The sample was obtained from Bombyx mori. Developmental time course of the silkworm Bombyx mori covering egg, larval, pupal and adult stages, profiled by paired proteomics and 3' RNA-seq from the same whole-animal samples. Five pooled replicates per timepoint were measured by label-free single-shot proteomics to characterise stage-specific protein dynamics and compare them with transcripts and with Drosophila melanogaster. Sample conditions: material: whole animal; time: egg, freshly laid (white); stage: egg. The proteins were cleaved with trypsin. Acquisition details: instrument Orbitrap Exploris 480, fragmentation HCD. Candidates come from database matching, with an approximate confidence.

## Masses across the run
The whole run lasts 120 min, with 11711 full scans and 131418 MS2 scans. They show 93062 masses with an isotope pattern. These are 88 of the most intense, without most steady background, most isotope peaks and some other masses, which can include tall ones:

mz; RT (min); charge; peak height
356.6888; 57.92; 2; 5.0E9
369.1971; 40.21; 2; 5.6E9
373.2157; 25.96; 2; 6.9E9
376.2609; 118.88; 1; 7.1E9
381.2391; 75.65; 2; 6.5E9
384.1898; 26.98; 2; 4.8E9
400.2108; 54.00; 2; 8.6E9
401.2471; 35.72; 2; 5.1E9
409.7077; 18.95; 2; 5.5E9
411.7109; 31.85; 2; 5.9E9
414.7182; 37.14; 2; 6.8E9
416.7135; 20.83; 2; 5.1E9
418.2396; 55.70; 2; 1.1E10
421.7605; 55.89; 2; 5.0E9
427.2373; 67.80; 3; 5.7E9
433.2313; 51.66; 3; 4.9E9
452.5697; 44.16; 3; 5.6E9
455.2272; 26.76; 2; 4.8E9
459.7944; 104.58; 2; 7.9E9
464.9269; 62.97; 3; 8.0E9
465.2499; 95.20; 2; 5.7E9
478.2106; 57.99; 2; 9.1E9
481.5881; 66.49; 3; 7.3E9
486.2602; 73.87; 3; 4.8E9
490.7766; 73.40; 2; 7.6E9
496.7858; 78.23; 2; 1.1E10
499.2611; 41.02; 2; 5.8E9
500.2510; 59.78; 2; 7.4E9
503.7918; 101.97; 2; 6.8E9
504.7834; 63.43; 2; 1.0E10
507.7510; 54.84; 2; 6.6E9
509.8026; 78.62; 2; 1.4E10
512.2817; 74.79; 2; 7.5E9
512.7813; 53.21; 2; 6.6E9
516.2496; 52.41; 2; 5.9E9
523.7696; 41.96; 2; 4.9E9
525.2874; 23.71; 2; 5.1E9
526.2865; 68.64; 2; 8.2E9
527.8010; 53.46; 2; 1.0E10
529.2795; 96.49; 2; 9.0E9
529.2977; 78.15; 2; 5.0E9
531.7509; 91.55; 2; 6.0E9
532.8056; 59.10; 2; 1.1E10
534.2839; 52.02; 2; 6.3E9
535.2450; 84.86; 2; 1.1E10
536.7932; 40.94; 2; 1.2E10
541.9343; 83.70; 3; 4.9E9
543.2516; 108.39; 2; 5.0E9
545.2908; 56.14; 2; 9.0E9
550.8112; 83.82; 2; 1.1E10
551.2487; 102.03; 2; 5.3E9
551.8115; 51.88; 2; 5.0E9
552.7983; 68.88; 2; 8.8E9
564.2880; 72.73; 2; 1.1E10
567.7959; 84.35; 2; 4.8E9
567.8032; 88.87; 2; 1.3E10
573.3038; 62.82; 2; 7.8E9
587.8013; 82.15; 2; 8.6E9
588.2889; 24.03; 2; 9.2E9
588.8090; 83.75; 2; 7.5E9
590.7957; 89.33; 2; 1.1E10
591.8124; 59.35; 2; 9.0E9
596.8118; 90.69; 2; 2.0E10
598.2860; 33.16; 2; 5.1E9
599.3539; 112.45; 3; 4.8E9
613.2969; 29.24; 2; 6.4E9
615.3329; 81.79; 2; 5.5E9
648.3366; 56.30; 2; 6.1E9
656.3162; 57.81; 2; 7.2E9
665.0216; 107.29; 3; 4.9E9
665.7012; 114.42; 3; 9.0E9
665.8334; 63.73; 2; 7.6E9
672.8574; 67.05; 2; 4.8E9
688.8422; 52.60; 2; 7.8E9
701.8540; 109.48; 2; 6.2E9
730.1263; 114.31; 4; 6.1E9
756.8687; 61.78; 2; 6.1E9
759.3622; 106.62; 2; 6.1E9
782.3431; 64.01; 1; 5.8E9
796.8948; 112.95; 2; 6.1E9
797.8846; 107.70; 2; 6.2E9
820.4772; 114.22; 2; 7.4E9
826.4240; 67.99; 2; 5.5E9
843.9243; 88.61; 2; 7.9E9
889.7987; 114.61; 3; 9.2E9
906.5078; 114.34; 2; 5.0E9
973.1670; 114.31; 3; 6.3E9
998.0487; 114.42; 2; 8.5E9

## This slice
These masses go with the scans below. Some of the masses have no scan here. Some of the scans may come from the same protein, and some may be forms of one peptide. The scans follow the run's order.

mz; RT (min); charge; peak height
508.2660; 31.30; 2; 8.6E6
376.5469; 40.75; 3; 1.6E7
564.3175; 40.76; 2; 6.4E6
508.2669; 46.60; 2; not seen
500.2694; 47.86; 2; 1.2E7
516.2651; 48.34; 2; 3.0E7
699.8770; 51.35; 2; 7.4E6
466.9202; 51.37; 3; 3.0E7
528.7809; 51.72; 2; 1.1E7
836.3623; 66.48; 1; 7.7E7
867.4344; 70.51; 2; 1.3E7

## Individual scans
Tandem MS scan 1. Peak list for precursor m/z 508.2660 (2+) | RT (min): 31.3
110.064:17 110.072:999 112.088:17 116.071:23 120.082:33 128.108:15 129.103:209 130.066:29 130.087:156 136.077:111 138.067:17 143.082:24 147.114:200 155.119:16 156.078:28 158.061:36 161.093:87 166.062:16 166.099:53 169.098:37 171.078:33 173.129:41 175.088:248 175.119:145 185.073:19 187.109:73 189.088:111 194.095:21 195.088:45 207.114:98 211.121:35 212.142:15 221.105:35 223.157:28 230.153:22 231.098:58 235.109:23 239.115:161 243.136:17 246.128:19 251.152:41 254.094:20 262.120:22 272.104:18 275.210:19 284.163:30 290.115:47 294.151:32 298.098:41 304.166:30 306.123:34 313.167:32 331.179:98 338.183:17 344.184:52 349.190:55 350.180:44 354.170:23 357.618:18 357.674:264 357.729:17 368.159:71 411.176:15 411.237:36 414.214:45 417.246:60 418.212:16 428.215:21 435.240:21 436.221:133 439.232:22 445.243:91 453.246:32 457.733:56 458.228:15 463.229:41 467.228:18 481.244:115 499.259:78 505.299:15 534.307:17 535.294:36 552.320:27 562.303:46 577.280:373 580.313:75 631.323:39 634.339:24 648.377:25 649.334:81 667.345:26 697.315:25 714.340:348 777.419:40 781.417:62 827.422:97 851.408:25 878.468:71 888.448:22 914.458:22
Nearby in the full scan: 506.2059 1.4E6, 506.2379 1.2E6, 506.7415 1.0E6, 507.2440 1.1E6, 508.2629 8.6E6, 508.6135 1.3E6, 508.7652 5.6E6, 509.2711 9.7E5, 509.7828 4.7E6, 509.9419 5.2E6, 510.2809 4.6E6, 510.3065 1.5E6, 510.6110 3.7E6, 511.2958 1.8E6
Best hit: HTELVSW[Oxidation]K (prob. 0.90)
Ion assignments: y1 (147.114) | y2 (349.190) | y3 (436.221) | y4 (535.294) | y5 (648.377) | y6 (777.419) | y7 (878.468) | b2 (239.115) | b3 (368.159) | b4 (481.244) | b5 (580.313) | b6 (667.345) | y1-H2O (129.103) | y1-NH3 (130.087) | y2-H2O (331.179) | y3-H2O (418.212) | b2-H2O (221.105) | b4-H2O (463.229) | b5-H2O (562.303) | b6-H2O (649.334) | b7-H2O (851.408) | a2 (211.121) | a4 (453.246) | a5 (552.320) | p-H2O^2 (499.259) | int TEL (344.184) | imm H (110.072)

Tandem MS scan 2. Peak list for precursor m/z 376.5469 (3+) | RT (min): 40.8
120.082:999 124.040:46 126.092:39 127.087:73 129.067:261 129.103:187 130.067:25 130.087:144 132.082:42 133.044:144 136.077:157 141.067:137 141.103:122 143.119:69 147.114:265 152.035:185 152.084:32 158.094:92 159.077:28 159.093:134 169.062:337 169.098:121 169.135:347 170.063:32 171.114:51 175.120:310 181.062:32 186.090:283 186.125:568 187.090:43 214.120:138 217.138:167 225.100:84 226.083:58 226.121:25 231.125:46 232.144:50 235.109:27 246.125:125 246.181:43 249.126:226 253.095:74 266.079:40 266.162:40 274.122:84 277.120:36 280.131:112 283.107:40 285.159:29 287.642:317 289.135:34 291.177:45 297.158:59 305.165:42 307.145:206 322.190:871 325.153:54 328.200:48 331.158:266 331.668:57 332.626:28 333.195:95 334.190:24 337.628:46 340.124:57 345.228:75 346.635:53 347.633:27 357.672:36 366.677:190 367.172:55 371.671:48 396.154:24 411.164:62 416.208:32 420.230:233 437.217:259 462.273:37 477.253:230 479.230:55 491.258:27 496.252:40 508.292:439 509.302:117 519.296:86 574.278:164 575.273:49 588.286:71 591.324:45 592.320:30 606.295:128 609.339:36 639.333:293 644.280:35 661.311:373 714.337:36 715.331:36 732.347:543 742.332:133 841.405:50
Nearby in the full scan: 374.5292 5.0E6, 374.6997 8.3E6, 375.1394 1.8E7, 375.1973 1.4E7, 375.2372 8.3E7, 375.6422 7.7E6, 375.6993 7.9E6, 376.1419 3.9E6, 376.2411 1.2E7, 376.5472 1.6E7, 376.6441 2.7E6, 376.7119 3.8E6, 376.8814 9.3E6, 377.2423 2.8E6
Best hit: KHTELVSWK (prob. 0.80); else another sequence or form (prob. 0.20)
Ion assignments: y1 (147.114) | y2 (333.195) | y3 (420.230) | y4 (519.296) | b2 (266.162) | b4 (496.252) | b5 (609.339) | b8^2 (491.258) | y1-H2O (129.103) | y1-NH3 (130.087) | b4-NH3 (479.230) | b5-H2O (591.324) | b5-NH3 (592.320) | imm W (159.093)

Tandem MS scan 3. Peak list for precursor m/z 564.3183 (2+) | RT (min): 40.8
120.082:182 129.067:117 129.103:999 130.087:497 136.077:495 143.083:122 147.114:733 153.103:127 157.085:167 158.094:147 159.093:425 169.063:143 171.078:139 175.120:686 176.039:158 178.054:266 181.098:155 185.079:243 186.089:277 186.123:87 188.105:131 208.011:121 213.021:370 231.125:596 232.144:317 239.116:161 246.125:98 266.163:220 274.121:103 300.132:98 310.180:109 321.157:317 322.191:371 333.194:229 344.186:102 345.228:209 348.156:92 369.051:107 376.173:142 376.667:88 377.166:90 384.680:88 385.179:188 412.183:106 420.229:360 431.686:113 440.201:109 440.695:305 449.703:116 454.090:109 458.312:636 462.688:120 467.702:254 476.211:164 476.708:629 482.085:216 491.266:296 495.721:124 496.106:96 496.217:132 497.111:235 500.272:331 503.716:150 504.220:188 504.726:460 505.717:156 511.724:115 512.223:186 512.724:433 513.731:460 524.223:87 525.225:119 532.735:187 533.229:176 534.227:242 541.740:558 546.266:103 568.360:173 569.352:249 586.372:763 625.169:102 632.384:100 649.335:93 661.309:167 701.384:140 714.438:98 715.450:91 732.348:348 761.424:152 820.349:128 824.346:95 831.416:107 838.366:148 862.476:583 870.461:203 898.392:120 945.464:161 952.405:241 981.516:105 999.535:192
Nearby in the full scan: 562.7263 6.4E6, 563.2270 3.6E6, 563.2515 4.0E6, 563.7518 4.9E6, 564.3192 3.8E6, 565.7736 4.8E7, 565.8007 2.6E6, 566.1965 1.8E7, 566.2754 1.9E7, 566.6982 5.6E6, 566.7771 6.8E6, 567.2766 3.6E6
Best hit: KHTELVSWK (prob. 0.99)
Ion assignments: y1 (147.114) | y2 (333.194) | y3 (420.229) | y5 (632.384) | y6 (761.424) | y7 (862.476) | y8 (999.535) | y8^2 (500.272) | b2 (266.163) | b8 (981.516) | b8^2 (491.266) | y1-H2O (129.103) | y1-NH3 (130.087) | imm W (159.093)

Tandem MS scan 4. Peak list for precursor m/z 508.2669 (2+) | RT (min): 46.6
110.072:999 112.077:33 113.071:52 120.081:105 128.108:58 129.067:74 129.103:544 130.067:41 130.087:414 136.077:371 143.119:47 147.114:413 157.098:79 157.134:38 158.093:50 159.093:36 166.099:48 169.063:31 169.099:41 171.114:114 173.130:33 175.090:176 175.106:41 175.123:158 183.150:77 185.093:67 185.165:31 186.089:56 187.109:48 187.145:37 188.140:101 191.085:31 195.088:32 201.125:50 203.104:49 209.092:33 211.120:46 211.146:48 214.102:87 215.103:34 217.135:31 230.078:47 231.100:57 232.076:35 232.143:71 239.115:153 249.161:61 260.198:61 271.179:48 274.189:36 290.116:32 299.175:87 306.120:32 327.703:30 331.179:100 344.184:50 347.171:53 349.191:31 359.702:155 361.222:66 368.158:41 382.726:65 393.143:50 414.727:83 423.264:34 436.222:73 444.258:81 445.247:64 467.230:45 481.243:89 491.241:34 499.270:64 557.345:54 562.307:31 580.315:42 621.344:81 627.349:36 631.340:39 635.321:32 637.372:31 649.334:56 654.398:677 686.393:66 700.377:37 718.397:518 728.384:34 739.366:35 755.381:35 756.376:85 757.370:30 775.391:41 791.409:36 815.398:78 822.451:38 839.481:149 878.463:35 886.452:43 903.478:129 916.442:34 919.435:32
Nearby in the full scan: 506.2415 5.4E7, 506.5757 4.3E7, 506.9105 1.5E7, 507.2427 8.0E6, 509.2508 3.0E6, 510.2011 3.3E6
Same precursor as scan 1, but 15 min later. Recurring here: that scan's b2, b3, b4, b5, y1, y2, y3 and y7.
Best hit: HTELVSW[Oxidation]K (prob. 0.90)
Ion assignments: y1 (147.114) | y2 (349.191) | y3 (436.222) | y7 (878.463) | b2 (239.115) | b3 (368.158) | b4 (481.243) | b5 (580.315) | y1-H2O (129.103) | y1-NH3 (130.087) | y2-H2O (331.179) | y5-NH3 (631.340) | b5-H2O (562.307) | b6-H2O (649.334) | a2 (211.120) | p-H2O^2 (499.270) | int TEL (344.184) | imm H (110.072) | imm W (159.093)

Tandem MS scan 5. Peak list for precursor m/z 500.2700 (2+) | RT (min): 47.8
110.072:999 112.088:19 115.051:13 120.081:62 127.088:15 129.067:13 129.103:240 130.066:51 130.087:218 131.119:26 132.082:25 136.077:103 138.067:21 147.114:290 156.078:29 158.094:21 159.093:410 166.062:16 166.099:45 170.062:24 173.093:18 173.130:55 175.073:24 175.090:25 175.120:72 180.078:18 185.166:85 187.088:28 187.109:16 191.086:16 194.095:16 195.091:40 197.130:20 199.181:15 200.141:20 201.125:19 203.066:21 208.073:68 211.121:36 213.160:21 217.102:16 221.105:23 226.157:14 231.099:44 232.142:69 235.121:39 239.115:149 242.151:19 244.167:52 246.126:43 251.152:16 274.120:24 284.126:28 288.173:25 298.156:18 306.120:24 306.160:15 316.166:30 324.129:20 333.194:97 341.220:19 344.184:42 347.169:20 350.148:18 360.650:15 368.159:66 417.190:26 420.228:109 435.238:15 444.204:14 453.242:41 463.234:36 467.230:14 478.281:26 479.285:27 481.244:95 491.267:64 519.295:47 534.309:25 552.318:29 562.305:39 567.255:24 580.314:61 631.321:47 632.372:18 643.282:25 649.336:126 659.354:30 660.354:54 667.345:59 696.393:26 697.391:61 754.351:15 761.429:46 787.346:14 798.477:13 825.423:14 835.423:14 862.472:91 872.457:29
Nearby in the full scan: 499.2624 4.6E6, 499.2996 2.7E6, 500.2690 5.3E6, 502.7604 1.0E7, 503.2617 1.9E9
Relative to scan 1, the neutral mass is about 15.99 Da lighter. The peaks in common include that scan's b2, b3, b4, b5, b6 and y1. Moved by the same mass: scan 1's y2 to 333.194, y3 to 420.228, y4 to 519.295, y6 to 761.429, y7 to 862.472.
Best hit: HTELVSWK (prob. 0.99)
Ion assignments: y1 (147.114) | y2 (333.194) | y3 (420.228) | y4 (519.295) | y6 (761.429) | y7 (862.472) | b2 (239.115) | b3 (368.159) | b4 (481.244) | b5 (580.314) | b6 (667.345) | y1-H2O (129.103) | y1-NH3 (130.087) | y2-NH3 (316.166) | b2-H2O (221.105) | b3-H2O (350.148) | b4-H2O (463.234) | b5-H2O (562.305) | b6-H2O (649.336) | b7-H2O (835.423) | a2 (211.121) | a5 (552.318) | p-H2O^2 (491.267) | int LV-CO (185.166) | int VS (187.109) | int LV (213.160) | int TE (231.099) | int SW-CO (246.126) | int SW (274.120) | int TEL (344.184) | imm H (110.072) | imm W (159.093)

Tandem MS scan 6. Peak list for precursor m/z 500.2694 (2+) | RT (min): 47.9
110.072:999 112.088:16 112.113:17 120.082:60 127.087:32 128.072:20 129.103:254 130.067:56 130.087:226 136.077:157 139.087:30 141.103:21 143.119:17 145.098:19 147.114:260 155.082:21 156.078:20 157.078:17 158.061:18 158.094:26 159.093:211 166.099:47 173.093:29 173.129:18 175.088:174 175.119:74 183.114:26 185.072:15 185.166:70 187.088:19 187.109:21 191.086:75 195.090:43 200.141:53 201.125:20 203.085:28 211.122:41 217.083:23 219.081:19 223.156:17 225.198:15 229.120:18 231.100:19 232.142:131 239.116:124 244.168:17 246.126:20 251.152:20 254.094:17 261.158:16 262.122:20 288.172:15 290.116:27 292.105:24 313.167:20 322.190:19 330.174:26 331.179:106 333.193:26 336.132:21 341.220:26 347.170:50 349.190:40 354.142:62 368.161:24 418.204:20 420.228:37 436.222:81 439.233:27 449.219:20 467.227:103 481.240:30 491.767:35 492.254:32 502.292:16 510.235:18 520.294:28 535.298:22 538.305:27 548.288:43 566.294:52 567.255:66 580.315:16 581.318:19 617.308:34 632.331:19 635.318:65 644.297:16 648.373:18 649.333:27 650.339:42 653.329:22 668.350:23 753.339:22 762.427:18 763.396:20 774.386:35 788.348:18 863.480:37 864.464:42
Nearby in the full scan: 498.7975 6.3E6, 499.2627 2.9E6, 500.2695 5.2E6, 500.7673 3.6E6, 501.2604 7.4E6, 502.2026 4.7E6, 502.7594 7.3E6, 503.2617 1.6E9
Same precursor as scan 5 and at about the same time. The peaks in common include that scan's b2, b3, b4, b5, y1, y2 and y3.
Best hit: HTELVSWK (prob. 0.99)
Ion assignments: y1 (147.114) | y2 (333.193) | y3 (420.228) | b2 (239.116) | b3 (368.161) | b4 (481.240) | b5 (580.315) | y1-H2O (129.103) | y1-NH3 (130.087) | b6-H2O (649.333) | b7-H2O^2 (418.204) | a2 (211.122) | imm H (110.072) | imm W (159.093)

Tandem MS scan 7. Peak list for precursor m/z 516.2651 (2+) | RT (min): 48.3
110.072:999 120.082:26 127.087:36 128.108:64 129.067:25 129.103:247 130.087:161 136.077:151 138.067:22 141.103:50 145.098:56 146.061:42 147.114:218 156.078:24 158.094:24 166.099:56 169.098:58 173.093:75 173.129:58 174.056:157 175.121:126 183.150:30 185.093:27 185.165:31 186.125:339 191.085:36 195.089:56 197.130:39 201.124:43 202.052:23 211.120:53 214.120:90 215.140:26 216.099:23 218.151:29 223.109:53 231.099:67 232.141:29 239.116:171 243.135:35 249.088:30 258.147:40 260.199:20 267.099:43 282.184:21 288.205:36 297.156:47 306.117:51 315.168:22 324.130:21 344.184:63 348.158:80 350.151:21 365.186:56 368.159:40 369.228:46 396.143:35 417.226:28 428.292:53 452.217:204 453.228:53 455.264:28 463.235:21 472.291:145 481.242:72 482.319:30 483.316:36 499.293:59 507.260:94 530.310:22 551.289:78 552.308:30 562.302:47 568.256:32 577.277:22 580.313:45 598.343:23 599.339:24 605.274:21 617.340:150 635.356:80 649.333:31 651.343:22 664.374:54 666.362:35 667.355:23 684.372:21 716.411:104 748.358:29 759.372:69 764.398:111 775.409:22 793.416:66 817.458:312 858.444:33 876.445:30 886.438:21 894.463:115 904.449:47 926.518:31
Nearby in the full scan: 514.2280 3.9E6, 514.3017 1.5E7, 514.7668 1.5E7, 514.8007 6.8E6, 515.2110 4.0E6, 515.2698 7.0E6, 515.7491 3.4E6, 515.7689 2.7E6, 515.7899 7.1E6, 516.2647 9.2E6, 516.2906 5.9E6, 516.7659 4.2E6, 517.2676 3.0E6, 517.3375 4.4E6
Compared with scan 5, this peptide measures about 31.99 Da heavier. Recurring here: that scan's b2, b3, b4, b5 and y1. Moved by the same mass: that scan's y2 to 365.186, y3 to 452.217, y4 to 551.289, y6 to 793.416, y7 to 894.463.
Best hit: HTELVSW[Dioxidation]K (prob. 0.90)
Ion assignments: y1 (147.114) | y2 (365.186) | y3 (452.217) | y4 (551.289) | y5 (664.374) | y6 (793.416) | y7 (894.463) | b2 (239.116) | b3 (368.159) | b4 (481.242) | b5 (580.313) | y1-H2O (129.103) | y1-NH3 (130.087) | y2-NH3 (348.158) | y6-H2O (775.409) | y7-H2O (876.445) | b3-H2O (350.151) | b4-H2O (463.235) | b5-H2O (562.302) | b6-H2O (649.333) | a2 (211.120) | p-H2O^2 (507.260) | int TEL (344.184) | imm H (110.072)

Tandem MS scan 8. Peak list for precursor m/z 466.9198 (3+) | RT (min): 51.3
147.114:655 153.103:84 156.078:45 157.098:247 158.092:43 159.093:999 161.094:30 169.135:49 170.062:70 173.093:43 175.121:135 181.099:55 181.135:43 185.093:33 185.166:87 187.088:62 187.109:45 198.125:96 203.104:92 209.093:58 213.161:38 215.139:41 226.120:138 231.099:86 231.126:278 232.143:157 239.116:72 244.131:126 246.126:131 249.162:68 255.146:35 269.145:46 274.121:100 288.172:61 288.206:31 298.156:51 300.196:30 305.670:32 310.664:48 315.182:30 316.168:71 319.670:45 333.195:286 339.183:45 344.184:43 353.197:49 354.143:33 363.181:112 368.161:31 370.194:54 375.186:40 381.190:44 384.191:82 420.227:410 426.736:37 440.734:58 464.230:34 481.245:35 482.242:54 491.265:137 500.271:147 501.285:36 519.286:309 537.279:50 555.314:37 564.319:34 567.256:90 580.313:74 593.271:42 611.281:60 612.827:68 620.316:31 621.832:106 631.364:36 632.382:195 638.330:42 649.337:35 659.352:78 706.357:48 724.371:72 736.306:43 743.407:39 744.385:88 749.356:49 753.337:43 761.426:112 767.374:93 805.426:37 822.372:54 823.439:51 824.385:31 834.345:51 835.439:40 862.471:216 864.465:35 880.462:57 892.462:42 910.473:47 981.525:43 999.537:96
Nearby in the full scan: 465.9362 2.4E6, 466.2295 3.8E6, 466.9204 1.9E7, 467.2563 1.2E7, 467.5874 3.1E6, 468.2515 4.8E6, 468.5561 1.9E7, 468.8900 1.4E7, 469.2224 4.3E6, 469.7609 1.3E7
Relative to scan 3, this peptide measures about 271.12 Da heavier. Recurring here: that scan's y1, y2, y3, y5, y6, y7, y8 and y8^2. Moved by the same mass: that scan's b2 to 537.279 (b5 here).
Best hit: GVDKHTELVSWK (prob. 0.99)
Ion assignments: y1 (147.114) | y2 (333.195) | y3 (420.227) | y5 (632.382) | y6 (761.426) | y7 (862.471) | y8 (999.537) | y8^2 (500.271) | y9^2 (564.319) | y10^2 (621.832) | b2 (157.098) | b5 (537.279) | b5^2 (269.145) | b6 (638.330) | b6^2 (319.670) | b7 (767.374) | b7^2 (384.191) | b8 (880.462) | b8^2 (440.734) | y2-H2O (315.182) | y2-NH3 (316.168) | y4-H2O (501.285) | y8-H2O (981.525) | y8-H2O^2 (491.265) | y9-H2O^2 (555.314) | y10-H2O^2 (612.827) | b6-H2O (620.316) | b6-H2O^2 (310.664) | b7-H2O^2 (375.186) | a3 (244.131) | int LV-CO (185.166) | int VS (187.109) | int TE-CO (203.104) | int LV (213.161) | int TE (231.099) | int HT (239.116) | int SW-CO (246.126) | int SW (274.121) | int LVS (300.196) | int TEL (344.184) | int HTE (368.161) | int DKH (381.190) | int HTEL (481.245) | int DKHT (482.242) | imm W (159.093)

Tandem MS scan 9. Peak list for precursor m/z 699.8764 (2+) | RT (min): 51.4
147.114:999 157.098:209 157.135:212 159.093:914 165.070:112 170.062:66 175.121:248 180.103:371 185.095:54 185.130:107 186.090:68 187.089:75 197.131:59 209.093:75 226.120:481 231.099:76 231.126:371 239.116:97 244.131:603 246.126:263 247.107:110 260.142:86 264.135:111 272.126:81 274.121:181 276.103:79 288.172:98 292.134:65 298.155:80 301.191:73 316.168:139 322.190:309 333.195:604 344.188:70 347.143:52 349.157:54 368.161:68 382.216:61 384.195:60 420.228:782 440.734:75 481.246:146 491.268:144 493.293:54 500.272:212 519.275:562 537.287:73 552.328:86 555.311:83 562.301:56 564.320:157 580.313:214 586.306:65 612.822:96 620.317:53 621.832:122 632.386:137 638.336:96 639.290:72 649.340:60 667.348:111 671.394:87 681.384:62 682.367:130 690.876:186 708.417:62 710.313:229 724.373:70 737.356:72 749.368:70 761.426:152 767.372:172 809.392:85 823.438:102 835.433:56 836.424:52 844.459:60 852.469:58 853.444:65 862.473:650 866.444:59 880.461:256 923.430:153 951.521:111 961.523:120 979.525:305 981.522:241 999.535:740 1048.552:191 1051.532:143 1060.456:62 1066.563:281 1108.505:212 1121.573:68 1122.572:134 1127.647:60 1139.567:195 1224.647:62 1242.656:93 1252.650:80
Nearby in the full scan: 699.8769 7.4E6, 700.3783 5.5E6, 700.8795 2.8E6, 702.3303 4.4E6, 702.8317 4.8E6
Same neutral mass as scan 8, at another charge and at about the same time. Shared peaks include scan 8's y3, y5, y6, y7, y8, y8^2, y9^2 and y10^2.
Best hit: GVDKHTELVSWK (prob. 0.99)
Ion assignments: y1 (147.114) | y2 (333.195) | y3 (420.228) | y5 (632.386) | y6 (761.426) | y7 (862.473) | y8 (999.535) | y8^2 (500.272) | y9^2 (564.320) | y10 (1242.656) | y10^2 (621.832) | b2 (157.098) | b3 (272.126) | b5 (537.287) | b6 (638.336) | b7 (767.372) | b7^2 (384.195) | b8 (880.461) | b8^2 (440.734) | b9 (979.525) | b10 (1066.563) | b11 (1252.650) | y2-NH3 (316.168) | y7-H2O (844.459) | y8-H2O (981.522) | y8-H2O^2 (491.268) | y9-H2O^2 (555.311) | y10-H2O (1224.647) | y10-H2O^2 (612.822) | b4-H2O (382.216) | b5-H2O (519.275) | b6-H2O (620.317) | b7-H2O (749.368) | b9-H2O (961.523) | b10-H2O (1048.552) | a3 (244.131) | a8 (852.469) | p-H2O^2 (690.876) | int TE (231.099) | int HT (239.116) | int SW-CO (246.126) | int SW (274.121) | int HTE (368.161) | int HTEL (481.246) | imm W (159.093)

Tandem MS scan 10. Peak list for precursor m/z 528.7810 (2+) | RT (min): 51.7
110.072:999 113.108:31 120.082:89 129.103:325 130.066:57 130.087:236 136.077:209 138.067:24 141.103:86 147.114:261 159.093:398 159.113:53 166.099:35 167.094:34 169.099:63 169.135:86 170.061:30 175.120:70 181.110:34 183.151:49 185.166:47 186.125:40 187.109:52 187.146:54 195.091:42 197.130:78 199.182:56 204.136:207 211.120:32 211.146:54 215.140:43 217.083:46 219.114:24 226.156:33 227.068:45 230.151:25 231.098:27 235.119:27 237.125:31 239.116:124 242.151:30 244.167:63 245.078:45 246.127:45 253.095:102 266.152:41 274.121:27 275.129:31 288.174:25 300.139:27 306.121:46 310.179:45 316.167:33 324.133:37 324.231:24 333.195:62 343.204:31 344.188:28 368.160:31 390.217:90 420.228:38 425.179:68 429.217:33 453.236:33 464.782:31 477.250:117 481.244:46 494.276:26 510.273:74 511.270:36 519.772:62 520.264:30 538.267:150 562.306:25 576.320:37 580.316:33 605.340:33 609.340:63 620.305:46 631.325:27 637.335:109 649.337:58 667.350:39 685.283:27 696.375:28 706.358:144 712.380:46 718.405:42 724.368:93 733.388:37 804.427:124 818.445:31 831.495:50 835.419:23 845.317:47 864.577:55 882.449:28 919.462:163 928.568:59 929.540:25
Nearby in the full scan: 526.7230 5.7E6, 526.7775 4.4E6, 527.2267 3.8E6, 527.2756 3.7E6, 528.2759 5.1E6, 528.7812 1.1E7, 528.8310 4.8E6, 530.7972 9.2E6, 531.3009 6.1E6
Best hit: HTELVSWK[Carbamidomethyl] (prob. 0.45); else HTE[Carbamidomethyl]LVSWK (prob. 0.20); else another sequence or form (prob. 0.35)
Ion assignments (top candidate): y1 (204.136) | y2 (390.217) | y3 (477.250) | y4 (576.320) | y6 (818.445) | b2 (239.116) | b3 (368.160) | b4 (481.244) | b5 (580.316) | b6 (667.350) | y1-H2O (186.125) | y1-NH3 (187.109) | b5-H2O (562.306) | b6-H2O (649.337) | b7-H2O (835.419) | a2 (211.120) | p-H2O^2 (519.772) | p-NH3^2 (520.264) | imm H (110.072) | imm W (159.093)

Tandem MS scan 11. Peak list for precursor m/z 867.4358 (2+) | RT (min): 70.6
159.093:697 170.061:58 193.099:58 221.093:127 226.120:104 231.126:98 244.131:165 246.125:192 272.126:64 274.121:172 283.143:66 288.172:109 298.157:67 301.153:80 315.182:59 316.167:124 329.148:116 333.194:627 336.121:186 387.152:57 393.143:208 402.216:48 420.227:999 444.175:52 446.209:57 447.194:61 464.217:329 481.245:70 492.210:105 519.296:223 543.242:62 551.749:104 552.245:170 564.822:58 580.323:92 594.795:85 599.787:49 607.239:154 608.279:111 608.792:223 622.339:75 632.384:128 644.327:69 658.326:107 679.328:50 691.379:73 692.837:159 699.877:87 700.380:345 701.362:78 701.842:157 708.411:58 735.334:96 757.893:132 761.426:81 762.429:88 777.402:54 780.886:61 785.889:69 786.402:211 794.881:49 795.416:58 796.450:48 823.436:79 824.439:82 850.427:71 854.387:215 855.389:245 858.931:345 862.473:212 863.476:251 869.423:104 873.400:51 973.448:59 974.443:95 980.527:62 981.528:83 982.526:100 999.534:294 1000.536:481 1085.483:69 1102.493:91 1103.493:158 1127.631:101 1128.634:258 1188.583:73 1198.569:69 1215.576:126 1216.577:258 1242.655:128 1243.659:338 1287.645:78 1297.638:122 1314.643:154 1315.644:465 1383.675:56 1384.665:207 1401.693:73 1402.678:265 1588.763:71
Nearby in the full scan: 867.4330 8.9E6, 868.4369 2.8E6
Against scan 9, the neutral mass is about 335.12 Da heavier. Recurring here: that scan's y2, y3, y5, y6, y7, y8 and y10. Moved by the same mass, divided by the ion's charge: scan 9's b2 to 492.210 (b5 here), b3 to 607.239 (b6 here), b6 to 973.448 (b9 here), b7 to 1102.493 (b10 here), b7^2 to 551.749 (b10^2 here).
Best hit: YGDGVDKHTELVSWK (prob. 0.99)
Ion assignments: y2 (333.194) | y3 (420.227) | y4 (519.296) | y5 (632.384) | y6 (761.426) | y7 (862.473) | y8 (999.534) | y9 (1127.631) | y10 (1242.655) | y12^2 (699.877) | b2 (221.093) | b3 (336.121) | b4 (393.143) | b5 (492.210) | b6 (607.239) | b7 (735.334) | b9 (973.448) | b10 (1102.493) | b10^2 (551.749) | b11 (1215.576) | b12 (1314.643) | b13 (1401.693) | y2-H2O (315.182) | y2-NH3 (316.167) | y3-H2O (402.216) | y8-H2O (981.528) | b8-H2O (854.387) | b10-NH3^2 (543.242) | b13-H2O (1383.675) | b13-NH3 (1384.665) | b13-NH3^2 (692.837) | a2 (193.099) | a5 (464.217) | p-NH3^2 (858.931) | int DK (244.131) | int SW-CO (246.125) | int DGV (272.126) | int SW (274.121) | int GDGV (329.148) | int DGVD (387.152) | int HTEL (481.245) | imm W (159.093) | y8-H2O M+1 (982.526)

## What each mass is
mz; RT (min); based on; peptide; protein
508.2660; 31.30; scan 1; HTELVSW[Oxidation]K; Low molecular mass lipoprotein PBMHPC-23 (P09338)
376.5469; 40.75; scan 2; KHTELVSWK (uncertain); Low molecular mass lipoprotein PBMHPC-23 (P09338), if the peptide is right
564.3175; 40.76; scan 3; KHTELVSWK; Low molecular mass lipoprotein PBMHPC-23 (P09338)
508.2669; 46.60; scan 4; HTELVSW[Oxidation]K; Low molecular mass lipoprotein PBMHPC-23 (P09338)
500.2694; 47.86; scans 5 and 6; HTELVSWK; Low molecular mass lipoprotein PBMHPC-23 (P09338)
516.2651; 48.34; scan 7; HTELVSW[Dioxidation]K; Low molecular mass lipoprotein PBMHPC-23 (P09338)
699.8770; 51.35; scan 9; GVDKHTELVSWK; Low molecular mass lipoprotein PBMHPC-23 (P09338)
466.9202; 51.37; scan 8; GVDKHTELVSWK; Low molecular mass lipoprotein PBMHPC-23 (P09338)
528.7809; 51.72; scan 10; HTELVSWK[Carbamidomethyl] (only a guess); Low molecular mass lipoprotein PBMHPC-23 (P09338), if the peptide is right
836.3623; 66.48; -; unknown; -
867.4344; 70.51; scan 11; YGDGVDKHTELVSWK; Low molecular mass lipoprotein PBMHPC-23 (P09338)

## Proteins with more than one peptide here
- Scans 1, 3, 4, 5, 6, 7, 8, 9 and 11: 4 peptides of Low molecular mass lipoprotein PBMHPC-23 (P09338). These scans cover residues 139-153 of its 264 residues. Scans 2 and 10 may belong here too.